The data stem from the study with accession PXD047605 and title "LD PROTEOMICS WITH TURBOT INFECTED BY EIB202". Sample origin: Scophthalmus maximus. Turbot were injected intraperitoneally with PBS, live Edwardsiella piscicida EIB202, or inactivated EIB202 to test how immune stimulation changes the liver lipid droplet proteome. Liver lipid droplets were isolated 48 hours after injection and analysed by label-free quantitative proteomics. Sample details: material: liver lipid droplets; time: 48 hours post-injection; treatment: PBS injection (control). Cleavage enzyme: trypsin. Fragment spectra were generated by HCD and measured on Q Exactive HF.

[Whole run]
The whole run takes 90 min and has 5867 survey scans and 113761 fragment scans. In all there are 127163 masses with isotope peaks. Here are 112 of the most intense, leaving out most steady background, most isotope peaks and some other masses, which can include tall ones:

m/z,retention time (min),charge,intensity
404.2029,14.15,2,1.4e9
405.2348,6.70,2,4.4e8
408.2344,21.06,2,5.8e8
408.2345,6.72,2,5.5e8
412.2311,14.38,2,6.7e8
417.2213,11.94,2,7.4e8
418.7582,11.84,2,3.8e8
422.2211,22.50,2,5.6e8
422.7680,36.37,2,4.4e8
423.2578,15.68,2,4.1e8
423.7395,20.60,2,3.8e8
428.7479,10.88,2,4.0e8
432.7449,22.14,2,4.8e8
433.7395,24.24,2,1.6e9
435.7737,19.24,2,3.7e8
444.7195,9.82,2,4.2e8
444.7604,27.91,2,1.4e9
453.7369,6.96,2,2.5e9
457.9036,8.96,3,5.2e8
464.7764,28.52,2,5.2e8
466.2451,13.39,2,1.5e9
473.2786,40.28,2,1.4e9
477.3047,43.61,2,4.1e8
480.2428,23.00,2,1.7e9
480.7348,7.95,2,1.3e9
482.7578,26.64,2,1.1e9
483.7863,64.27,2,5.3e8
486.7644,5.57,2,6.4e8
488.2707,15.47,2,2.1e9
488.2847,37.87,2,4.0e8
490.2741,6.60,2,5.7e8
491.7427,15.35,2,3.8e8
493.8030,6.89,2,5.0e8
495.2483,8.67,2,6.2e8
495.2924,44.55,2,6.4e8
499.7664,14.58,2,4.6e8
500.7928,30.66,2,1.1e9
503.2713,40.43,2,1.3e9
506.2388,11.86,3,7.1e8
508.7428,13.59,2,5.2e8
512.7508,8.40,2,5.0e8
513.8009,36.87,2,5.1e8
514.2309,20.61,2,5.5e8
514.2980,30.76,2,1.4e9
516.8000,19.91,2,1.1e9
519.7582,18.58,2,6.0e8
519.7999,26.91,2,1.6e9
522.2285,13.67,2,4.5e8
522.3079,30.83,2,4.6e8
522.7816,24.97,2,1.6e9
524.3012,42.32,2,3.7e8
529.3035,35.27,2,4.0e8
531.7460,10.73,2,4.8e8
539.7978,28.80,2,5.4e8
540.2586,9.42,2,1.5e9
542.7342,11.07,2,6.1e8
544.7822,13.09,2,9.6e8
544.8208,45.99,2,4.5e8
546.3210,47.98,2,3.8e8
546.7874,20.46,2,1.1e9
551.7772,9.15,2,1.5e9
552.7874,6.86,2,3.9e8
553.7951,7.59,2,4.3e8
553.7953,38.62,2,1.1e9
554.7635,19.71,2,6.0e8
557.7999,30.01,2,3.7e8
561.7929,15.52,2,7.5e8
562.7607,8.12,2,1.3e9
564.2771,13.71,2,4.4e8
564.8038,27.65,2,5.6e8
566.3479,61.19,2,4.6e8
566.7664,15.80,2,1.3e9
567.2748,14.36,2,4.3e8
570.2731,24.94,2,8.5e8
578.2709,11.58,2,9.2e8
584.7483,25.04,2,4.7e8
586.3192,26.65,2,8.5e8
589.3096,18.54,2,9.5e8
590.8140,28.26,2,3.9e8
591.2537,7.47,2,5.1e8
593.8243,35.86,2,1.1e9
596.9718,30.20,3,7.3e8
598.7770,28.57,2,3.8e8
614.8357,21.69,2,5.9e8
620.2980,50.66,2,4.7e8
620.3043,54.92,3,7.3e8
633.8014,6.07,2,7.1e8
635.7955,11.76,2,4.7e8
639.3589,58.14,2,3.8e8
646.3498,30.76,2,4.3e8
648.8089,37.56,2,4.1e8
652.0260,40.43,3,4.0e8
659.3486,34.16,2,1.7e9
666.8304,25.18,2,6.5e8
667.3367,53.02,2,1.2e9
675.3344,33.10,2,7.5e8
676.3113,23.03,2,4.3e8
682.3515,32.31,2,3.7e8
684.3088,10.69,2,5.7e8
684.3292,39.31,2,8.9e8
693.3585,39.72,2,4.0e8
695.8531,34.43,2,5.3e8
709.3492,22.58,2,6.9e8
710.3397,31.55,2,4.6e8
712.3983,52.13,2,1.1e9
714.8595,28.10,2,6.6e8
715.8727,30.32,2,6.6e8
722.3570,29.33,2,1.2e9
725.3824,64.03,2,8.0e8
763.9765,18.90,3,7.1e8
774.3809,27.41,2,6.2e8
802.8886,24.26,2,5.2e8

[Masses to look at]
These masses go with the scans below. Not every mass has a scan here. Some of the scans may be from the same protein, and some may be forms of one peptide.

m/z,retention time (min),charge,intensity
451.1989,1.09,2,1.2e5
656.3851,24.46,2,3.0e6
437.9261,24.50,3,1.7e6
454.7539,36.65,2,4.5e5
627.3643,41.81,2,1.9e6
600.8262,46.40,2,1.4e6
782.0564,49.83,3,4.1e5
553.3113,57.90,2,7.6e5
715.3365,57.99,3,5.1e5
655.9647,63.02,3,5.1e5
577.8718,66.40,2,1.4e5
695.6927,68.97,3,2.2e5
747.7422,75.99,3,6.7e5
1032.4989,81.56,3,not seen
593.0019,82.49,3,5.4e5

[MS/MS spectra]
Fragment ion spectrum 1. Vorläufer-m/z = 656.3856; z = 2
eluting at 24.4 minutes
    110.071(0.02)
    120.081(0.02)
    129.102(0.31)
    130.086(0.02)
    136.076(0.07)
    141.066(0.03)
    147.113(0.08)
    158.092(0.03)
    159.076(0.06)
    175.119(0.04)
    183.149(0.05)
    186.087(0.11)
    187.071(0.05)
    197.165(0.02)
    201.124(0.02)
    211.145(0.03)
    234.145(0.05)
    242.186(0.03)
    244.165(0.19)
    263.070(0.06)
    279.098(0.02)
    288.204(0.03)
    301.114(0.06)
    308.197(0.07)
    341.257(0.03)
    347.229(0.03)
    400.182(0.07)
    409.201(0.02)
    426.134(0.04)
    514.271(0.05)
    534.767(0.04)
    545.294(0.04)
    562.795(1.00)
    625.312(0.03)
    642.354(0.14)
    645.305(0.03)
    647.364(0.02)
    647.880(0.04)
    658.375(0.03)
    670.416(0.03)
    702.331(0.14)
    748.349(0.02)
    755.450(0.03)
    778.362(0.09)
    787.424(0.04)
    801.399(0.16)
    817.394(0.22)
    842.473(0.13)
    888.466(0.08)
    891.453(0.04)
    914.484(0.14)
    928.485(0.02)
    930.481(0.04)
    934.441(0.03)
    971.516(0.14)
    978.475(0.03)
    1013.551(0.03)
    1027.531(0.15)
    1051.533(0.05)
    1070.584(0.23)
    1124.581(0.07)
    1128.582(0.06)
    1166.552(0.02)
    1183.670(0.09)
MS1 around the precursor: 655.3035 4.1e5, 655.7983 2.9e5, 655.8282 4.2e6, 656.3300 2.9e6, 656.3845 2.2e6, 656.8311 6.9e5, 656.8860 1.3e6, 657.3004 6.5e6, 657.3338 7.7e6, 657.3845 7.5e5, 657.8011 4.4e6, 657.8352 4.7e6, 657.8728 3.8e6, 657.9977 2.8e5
Fragment assignments:
175.119,y1 +R
288.204,y2 +I
642.354,y5 +PQE
755.450,y6 +L
842.473,y7 +S
971.516,y8 +E
1070.584,y9 +V
1183.670,y10 +L
242.186,b2 +KL
341.257,b3 +V
670.416,b6 +ESL
158.092,y1-NH3
647.880,p-NH3^2
Possible peptides:
- KLVESLPQEIR	0.99
Protein: Large ribosomal subunit protein bL12m (F2P81_015081, A0A2U9CS96)
Probably co-isolated: M[+15.9949]DYTEISVDPK [z=2] - y1 147.113, y2 244.165, b2 263.070, b3 426.134, y5 545.294, y6 658.375, y7 787.424, y8 888.466, y9 1051.533, y10 1166.552

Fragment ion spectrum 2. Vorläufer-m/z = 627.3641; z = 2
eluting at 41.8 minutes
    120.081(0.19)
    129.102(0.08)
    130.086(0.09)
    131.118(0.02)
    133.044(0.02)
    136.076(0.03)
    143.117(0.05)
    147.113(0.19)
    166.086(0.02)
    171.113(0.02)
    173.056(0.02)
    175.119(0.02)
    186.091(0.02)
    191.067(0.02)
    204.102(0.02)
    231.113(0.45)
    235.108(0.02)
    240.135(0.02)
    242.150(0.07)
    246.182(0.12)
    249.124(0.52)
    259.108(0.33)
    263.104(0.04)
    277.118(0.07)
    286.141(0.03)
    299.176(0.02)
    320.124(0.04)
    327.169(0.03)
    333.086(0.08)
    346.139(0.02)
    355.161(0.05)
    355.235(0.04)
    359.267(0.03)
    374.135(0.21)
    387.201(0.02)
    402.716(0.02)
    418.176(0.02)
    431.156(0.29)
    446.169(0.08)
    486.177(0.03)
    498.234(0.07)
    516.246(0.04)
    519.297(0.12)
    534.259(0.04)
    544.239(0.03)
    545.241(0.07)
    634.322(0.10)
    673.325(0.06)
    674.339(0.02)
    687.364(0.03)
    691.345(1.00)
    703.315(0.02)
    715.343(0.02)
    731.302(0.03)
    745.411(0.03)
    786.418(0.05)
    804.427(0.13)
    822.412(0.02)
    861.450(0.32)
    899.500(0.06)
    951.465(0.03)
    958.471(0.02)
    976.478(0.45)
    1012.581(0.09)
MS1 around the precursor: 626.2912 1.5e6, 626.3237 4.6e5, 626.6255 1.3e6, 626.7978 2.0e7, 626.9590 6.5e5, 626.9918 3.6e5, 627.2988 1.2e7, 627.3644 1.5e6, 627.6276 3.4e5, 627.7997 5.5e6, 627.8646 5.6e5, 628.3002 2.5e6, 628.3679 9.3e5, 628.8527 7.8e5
Fragment assignments:
175.119,y1 +R
673.325,y6
786.418,y7 +I
899.500,y8 +L
1012.581,y9 +L
242.150,b2 +LQ
355.235,b3 +L
Possible peptides:
- LQLLINESPAR	0.45
Protein: Multiple inositol polyphosphate phosphatase 1 (SMAX5B_007220, A0A2U9CUE5), if the peptide is right

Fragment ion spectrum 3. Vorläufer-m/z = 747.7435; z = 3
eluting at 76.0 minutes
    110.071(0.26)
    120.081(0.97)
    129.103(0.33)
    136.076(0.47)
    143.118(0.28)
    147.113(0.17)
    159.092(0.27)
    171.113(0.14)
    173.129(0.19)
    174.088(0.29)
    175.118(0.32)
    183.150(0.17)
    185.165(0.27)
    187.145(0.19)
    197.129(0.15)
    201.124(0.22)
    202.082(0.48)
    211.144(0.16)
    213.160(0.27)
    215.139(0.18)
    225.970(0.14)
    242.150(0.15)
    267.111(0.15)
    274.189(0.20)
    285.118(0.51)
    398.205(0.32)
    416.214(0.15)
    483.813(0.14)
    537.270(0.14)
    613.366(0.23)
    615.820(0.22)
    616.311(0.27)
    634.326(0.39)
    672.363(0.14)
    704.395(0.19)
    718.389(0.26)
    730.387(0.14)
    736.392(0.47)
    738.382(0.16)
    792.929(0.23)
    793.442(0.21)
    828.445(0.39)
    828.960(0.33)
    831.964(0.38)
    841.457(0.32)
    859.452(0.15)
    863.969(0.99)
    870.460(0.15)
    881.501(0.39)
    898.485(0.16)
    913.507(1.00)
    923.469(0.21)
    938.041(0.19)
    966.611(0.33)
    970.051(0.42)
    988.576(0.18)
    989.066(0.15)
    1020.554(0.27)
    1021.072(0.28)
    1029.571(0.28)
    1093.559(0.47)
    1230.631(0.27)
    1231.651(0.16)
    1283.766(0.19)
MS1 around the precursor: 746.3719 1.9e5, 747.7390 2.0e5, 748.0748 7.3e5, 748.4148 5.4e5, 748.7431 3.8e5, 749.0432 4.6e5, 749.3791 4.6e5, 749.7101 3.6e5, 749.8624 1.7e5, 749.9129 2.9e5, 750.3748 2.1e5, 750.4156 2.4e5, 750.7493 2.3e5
Fragment assignments:
175.118,y1 +R
274.189,y2 +V
613.366,y5 +PLE
923.469,y7 +YM[+15.9949]
1093.559,y9 +GL
1230.631,y10 +H
615.820,y10^2
672.363,y11^2 +L
736.392,y13^2 +GA
792.929,y14^2 +L
828.445,y15^2 +A
863.969,y16^2 +A
913.507,y17^2 +V
970.051,y18^2 +L
1020.554,y19^2 +T
202.082,b2 +NS
416.214,b4 +TL
898.485,b10
1029.571,y9-CH4SO
704.395,y13-CH4SO^2
881.501,y17-CH4SO^2
938.041,y18-CH4SO^2
988.576,y19-CH4SO^2
285.118,b3-H2O
398.205,b4-H2O
174.088,a2
143.118,int. VA-CO
171.113,int. VA
183.150,int. PL-CO
185.165,int. LV-CO
187.145,int. TL-CO
197.129,int. TL-H2O
211.144,int. PL
213.160,int. LV
215.139,int. TL
242.150,int. VAA
110.071,immonium H
136.076,immonium Y
Possible peptides:
- NSTLVAALGALHGLYM[+15.9949]PLEVR	0.99
Protein: Cytosol aminopeptidase domain-containing protein (F2P81_014143, A0A6A4SLH3)

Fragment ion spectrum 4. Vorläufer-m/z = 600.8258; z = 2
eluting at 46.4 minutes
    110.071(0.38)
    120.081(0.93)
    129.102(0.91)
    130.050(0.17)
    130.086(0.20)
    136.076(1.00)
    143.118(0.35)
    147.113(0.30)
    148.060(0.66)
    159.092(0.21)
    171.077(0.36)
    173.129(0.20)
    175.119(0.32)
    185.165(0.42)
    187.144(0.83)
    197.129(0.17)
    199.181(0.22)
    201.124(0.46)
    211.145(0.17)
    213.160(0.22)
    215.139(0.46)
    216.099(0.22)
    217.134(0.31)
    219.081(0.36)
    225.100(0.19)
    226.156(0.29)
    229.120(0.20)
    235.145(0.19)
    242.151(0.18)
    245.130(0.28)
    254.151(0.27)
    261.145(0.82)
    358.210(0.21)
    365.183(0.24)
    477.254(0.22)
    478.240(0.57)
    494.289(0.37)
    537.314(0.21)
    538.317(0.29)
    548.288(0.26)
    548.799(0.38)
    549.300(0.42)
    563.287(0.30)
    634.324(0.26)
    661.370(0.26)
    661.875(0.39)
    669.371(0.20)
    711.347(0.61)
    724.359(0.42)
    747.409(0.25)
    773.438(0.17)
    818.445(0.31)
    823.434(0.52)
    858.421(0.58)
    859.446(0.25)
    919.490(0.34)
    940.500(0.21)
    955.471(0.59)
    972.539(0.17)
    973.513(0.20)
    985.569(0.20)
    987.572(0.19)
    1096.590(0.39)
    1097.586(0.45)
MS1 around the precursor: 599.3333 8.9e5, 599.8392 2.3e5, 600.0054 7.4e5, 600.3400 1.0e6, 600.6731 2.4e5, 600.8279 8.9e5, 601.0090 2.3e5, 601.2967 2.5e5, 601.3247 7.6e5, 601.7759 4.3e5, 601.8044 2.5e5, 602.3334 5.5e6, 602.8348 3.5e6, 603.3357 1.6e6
Fragment assignments:
148.060,y1 +E
261.145,y2 +L
940.500,b11
130.050,y1-H2O
724.359,b9-H2O
823.434,b10-H2O
Possible peptides:
- AALEAAGGTVVLE	0.60
Protein: Large ribosomal subunit protein bL12m (F2P81_015081, A0A2U9CS96), if the peptide is right

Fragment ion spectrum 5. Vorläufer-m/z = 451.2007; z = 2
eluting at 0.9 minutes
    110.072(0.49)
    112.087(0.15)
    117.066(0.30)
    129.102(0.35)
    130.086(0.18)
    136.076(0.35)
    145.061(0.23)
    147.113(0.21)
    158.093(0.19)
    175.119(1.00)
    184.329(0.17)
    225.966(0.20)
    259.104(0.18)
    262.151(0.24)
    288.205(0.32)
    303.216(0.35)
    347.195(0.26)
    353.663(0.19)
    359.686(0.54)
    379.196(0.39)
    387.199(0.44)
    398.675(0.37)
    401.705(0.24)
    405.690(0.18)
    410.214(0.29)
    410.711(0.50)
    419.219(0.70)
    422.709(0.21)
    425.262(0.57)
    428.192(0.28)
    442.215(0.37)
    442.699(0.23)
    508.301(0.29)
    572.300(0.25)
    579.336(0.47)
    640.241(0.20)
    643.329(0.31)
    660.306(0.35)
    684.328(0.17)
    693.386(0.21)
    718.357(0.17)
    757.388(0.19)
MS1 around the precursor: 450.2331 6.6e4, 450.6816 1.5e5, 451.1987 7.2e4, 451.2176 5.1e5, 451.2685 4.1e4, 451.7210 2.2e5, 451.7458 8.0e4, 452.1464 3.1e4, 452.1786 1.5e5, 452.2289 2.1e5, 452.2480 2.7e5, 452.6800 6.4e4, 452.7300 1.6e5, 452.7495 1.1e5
Fragment assignments: nothing assigned
Possible peptides: unidentified

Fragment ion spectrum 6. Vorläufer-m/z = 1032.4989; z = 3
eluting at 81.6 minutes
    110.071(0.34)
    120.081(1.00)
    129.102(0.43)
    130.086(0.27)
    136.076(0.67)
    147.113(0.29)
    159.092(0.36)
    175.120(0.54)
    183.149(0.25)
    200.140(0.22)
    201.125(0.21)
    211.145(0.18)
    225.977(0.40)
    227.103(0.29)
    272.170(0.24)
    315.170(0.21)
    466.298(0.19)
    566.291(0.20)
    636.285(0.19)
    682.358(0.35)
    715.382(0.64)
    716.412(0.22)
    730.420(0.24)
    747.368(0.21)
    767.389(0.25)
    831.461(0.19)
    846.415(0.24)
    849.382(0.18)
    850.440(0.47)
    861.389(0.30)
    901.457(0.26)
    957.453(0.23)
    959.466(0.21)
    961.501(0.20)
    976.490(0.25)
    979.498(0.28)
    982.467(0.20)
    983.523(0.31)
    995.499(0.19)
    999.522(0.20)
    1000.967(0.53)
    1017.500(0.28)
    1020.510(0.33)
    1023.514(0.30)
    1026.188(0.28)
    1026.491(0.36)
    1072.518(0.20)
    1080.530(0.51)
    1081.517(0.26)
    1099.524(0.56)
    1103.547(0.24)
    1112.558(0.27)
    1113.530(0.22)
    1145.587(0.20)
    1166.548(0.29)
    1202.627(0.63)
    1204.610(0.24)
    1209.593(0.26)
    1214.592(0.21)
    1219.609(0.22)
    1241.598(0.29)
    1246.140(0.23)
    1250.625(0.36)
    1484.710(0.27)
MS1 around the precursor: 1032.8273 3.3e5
Fragment assignments: nothing assigned
Possible peptides: unidentified

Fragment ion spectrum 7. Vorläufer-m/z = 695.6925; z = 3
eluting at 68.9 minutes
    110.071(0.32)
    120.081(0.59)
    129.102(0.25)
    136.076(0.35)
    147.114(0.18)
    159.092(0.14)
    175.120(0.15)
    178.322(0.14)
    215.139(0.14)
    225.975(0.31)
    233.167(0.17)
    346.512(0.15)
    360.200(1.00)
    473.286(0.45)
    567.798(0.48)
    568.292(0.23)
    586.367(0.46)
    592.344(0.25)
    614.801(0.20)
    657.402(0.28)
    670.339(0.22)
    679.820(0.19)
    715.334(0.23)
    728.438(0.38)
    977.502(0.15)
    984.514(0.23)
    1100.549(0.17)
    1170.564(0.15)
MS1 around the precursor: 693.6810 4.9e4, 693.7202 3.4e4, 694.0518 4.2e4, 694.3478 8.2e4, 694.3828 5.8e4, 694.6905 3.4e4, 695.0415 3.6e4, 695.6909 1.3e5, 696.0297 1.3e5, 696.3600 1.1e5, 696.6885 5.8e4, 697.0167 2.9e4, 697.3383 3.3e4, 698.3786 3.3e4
Fragment assignments:
175.120,y1 +R
360.200,y4 +GAG
473.286,y5 +L
586.367,y6 +L
657.402,y7 +A
728.438,y8 +A
592.344,b5
984.514,b9
614.801,b11^2 +DE
110.071,immonium H
120.081,immonium F
Possible peptides:
- DLHIISTGFDEEAALLGAGR	0.90
Protein: E3 ubiquitin-protein ligase MYCBP2 (MYCBP2, A0A8D3D8Q4)

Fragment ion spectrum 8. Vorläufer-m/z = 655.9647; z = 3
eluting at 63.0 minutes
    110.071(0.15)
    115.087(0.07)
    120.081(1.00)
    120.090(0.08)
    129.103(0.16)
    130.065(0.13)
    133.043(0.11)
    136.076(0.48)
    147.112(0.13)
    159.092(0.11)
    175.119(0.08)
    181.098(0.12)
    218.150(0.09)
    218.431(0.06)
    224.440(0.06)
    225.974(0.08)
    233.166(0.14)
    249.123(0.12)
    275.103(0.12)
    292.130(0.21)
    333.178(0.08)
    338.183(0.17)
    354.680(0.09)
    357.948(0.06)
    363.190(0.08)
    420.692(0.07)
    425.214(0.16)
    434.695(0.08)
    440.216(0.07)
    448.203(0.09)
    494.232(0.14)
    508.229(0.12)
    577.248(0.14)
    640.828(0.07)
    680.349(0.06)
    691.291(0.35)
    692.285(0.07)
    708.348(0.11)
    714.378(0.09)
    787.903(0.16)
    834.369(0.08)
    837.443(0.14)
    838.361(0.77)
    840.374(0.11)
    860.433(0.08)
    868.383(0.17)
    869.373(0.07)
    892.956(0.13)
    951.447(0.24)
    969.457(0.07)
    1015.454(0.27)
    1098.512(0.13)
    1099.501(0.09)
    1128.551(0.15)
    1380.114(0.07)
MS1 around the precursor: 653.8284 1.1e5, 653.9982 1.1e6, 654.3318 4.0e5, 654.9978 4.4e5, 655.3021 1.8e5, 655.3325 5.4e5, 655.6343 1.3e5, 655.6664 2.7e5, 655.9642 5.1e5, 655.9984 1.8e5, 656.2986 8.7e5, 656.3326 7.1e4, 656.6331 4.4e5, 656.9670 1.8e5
Fragment assignments:
147.112,y1 +K
218.150,y2 +A
333.178,y3 +D
448.203,y4 +D
577.248,y5 +E
691.291,y6 +N
838.361,y7 +F
951.447,y8 +L
1098.512,y9 +F
338.183,b3 +SLH
425.214,b4 +S
708.348,b6 +PW
354.680,b6^2
868.383,b7 +C[+57.0215]
434.695,b7^2
1015.454,b8 +F
508.229,b8^2
129.103,y1-H2O
680.349,a6
110.071,immonium H
120.081,immonium F
133.043,immonium C(cam)
159.092,immonium W
Possible peptides:
- SLHSPWC[+57.0215]FLFNEDDAK	0.99
Protein: Multiple inositol polyphosphate phosphatase 1 (SMAX5B_007220, A0A2U9CUE5)

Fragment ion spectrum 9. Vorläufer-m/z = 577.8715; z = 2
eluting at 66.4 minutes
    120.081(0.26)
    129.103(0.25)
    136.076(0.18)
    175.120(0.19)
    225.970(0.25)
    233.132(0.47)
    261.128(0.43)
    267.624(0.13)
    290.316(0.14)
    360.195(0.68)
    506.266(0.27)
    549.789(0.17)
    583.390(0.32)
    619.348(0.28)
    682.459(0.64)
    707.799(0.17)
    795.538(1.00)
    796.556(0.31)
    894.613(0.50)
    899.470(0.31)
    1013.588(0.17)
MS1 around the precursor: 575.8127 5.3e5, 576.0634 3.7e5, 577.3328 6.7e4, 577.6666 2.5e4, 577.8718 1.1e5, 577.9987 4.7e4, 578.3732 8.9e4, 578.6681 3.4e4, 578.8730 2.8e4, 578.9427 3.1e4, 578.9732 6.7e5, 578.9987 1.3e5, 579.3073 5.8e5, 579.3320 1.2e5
Fragment assignments:
175.120,y1 +R
583.390,y5
682.459,y6 +V
795.538,y7 +I
894.613,y8 +V
261.128,b2 +M[+15.9949]L
360.195,b3 +V
233.132,a2
Possible peptides:
- M[+15.9949]LVIVVLPVR	0.99
Protein: E3 ubiquitin-protein ligase MYCBP2 (MYCBP2, A0A8D3D8Q4)

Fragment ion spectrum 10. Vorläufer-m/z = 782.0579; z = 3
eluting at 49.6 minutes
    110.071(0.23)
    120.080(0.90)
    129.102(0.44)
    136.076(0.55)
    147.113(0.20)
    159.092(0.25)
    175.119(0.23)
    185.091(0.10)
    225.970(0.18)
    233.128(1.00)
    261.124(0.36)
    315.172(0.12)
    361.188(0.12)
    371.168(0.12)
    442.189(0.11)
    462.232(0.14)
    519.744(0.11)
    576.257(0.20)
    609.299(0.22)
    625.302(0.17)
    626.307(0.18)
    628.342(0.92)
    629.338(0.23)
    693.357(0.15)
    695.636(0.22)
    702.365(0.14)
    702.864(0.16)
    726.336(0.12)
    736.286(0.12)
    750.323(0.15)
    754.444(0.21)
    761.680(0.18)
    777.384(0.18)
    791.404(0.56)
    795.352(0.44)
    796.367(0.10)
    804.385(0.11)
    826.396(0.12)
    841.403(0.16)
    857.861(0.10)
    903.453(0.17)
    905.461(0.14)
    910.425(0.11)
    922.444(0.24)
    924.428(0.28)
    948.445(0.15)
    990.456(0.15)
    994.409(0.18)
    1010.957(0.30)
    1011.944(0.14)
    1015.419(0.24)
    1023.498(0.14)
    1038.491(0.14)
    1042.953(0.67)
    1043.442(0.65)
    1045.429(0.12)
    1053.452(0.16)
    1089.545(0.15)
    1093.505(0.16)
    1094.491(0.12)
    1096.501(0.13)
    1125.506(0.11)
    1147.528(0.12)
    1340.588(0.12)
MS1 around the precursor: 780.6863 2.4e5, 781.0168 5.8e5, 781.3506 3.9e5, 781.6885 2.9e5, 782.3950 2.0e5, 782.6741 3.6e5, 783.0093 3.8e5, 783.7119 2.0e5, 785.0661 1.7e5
Fragment assignments: nothing assigned
Possible peptides: unassigned

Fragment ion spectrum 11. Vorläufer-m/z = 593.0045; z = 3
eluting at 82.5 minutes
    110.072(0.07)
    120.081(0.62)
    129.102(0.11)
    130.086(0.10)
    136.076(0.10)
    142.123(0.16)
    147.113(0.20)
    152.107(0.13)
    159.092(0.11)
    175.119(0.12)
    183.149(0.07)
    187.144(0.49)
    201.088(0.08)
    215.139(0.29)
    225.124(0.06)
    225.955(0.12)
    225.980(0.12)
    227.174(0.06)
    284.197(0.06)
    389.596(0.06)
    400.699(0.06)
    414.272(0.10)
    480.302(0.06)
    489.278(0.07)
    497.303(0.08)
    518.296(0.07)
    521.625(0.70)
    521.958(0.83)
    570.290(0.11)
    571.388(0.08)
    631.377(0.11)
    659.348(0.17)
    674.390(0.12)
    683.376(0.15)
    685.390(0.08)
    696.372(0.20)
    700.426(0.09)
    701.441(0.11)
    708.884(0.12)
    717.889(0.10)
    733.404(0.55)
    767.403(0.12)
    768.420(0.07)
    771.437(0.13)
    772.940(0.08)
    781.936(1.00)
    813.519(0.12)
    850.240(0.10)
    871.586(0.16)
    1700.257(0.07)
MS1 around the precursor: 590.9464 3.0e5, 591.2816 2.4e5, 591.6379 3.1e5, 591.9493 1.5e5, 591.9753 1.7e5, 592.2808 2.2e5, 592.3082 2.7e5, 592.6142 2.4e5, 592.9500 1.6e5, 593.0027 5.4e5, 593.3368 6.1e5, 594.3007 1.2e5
Fragment assignments: nothing assigned
Possible peptides: unassigned

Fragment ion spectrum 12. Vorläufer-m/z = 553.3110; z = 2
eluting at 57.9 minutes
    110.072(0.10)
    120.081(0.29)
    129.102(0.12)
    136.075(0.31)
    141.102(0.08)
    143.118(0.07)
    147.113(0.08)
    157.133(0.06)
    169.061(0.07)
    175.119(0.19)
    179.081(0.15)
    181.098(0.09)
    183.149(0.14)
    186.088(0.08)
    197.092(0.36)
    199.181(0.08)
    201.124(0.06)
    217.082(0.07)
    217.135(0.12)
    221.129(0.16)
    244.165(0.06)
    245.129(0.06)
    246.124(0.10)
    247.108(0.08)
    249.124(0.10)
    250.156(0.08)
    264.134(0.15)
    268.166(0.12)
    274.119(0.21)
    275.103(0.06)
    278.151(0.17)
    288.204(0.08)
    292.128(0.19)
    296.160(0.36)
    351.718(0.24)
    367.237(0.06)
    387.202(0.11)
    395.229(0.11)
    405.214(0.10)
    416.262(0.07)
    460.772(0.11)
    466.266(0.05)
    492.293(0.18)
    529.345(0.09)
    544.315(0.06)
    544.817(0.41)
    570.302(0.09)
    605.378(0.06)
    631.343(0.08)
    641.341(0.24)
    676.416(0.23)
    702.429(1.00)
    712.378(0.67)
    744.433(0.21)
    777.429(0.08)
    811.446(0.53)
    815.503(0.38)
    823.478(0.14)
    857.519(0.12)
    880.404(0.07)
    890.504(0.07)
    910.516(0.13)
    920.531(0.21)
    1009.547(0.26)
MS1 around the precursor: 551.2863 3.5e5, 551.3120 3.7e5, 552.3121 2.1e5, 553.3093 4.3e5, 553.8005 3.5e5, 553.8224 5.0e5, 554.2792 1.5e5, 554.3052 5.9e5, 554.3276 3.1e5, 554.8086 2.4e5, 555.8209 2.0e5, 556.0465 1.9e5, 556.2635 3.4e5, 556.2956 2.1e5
Fragment assignments:
175.119,y1 +R
416.262,y3 +LQ
529.345,y4 +I
676.416,y5 +F
823.478,y6 +F
920.531,y7 +P
460.772,y7^2
186.088,b2 +AN
169.061,b2-NH3
120.081,immonium F
Possible peptides:
- ANPFFILQR	0.90
Protein: TBC1 domain family member 9B (LOC118319181, A0A8D3DMP6)

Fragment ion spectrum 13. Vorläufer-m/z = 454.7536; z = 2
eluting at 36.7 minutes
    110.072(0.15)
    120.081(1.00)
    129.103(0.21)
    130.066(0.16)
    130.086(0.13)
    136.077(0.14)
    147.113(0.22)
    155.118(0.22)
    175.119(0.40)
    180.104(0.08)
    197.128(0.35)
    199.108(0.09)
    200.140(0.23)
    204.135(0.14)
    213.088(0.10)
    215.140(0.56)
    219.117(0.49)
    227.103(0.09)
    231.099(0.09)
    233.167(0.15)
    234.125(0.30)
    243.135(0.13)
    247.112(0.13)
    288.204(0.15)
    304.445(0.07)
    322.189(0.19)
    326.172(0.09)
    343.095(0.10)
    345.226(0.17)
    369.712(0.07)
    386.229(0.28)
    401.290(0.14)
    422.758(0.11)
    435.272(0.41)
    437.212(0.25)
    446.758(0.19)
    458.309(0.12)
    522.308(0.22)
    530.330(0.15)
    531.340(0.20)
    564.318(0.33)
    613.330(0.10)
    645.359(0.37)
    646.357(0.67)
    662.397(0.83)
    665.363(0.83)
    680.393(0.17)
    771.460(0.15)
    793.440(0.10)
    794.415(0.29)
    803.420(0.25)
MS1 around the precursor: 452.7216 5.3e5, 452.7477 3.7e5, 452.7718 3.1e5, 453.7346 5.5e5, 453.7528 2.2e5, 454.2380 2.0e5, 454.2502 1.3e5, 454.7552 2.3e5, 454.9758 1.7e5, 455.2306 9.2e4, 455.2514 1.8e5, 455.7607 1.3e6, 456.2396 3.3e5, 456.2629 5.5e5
Fragment assignments: nothing assigned
Possible peptides: unknown

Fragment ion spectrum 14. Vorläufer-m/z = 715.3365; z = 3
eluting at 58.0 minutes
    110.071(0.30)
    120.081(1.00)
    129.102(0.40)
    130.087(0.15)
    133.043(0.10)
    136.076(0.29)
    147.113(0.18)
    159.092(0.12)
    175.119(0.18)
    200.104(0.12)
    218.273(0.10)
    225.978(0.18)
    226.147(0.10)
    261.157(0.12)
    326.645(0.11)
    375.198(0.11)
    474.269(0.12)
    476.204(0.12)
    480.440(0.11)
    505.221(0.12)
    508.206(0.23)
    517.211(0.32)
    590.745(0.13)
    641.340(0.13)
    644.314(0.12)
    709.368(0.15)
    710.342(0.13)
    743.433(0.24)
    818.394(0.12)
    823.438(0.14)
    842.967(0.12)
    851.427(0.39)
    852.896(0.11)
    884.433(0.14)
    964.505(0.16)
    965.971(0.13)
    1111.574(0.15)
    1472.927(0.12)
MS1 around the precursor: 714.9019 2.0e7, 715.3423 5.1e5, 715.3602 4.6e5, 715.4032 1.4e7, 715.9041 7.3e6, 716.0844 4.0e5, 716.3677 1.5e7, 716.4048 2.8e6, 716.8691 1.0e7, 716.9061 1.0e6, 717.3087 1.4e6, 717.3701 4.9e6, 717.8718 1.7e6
Fragment assignments:
147.113,y1 +K
851.427,y7
964.505,y8 +L
1111.574,y9 +F
505.221,b4
326.645,b5^2 +F
517.211,b8^2 +FSM[+15.9949]
590.745,b9^2 +F
129.102,y1-H2O
130.087,y1-NH3
508.206,b8-H2O^2
110.071,immonium H
120.081,immonium F
Possible peptides:
- HTEHFFSM[+15.9949]FLNINDTFK	0.90
Protein: TBC1 domain family member 9B (LOC118319181, A0A8D3DMP6)

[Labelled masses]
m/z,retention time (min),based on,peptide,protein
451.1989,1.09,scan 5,unassigned,-
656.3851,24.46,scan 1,KLVESLPQEIR,Large ribosomal subunit protein bL12m (A0A2U9CS96)
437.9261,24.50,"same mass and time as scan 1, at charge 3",KLVESLPQEIR,Large ribosomal subunit protein bL12m (A0A2U9CS96)
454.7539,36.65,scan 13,unassigned,-
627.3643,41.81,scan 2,LQLLINESPAR (only a guess),"Multiple inositol polyphosphate phosphatase 1 (A0A2U9CUE5), if the peptide is right"
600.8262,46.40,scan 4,AALEAAGGTVVLE (uncertain),"Large ribosomal subunit protein bL12m (A0A2U9CS96), if the peptide is right"
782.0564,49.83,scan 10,unassigned,-
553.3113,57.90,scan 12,ANPFFILQR,TBC1 domain family member 9B (A0A8D3DMP6)
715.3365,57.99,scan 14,HTEHFFSM[+15.9949]FLNINDTFK,TBC1 domain family member 9B (A0A8D3DMP6)
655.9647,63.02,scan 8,SLHSPWC[+57.0215]FLFNEDDAK,Multiple inositol polyphosphate phosphatase 1 (A0A2U9CUE5)
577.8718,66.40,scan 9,M[+15.9949]LVIVVLPVR,MYCBP2
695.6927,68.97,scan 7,DLHIISTGFDEEAALLGAGR,MYCBP2
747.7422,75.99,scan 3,NSTLVAALGALHGLYM[+15.9949]PLEVR,Cytosol aminopeptidase domain-containing protein (A0A6A4SLH3)
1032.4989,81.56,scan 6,unassigned,-
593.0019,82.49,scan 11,unassigned,-

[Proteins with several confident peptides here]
- Scans 7 and 9: 2 peptides of E3 ubiquitin-protein ligase MYCBP2 (MYCBP2, A0A8D3D8Q4). These scans cover residues 518-537 and 1664-1673 of its 4732 residues.
- Scans 12 and 14: 2 peptides of TBC1 domain family member 9B (LOC118319181, A0A8D3DMP6). These scans cover residues 20-28 and 224-240 of its 1162 residues.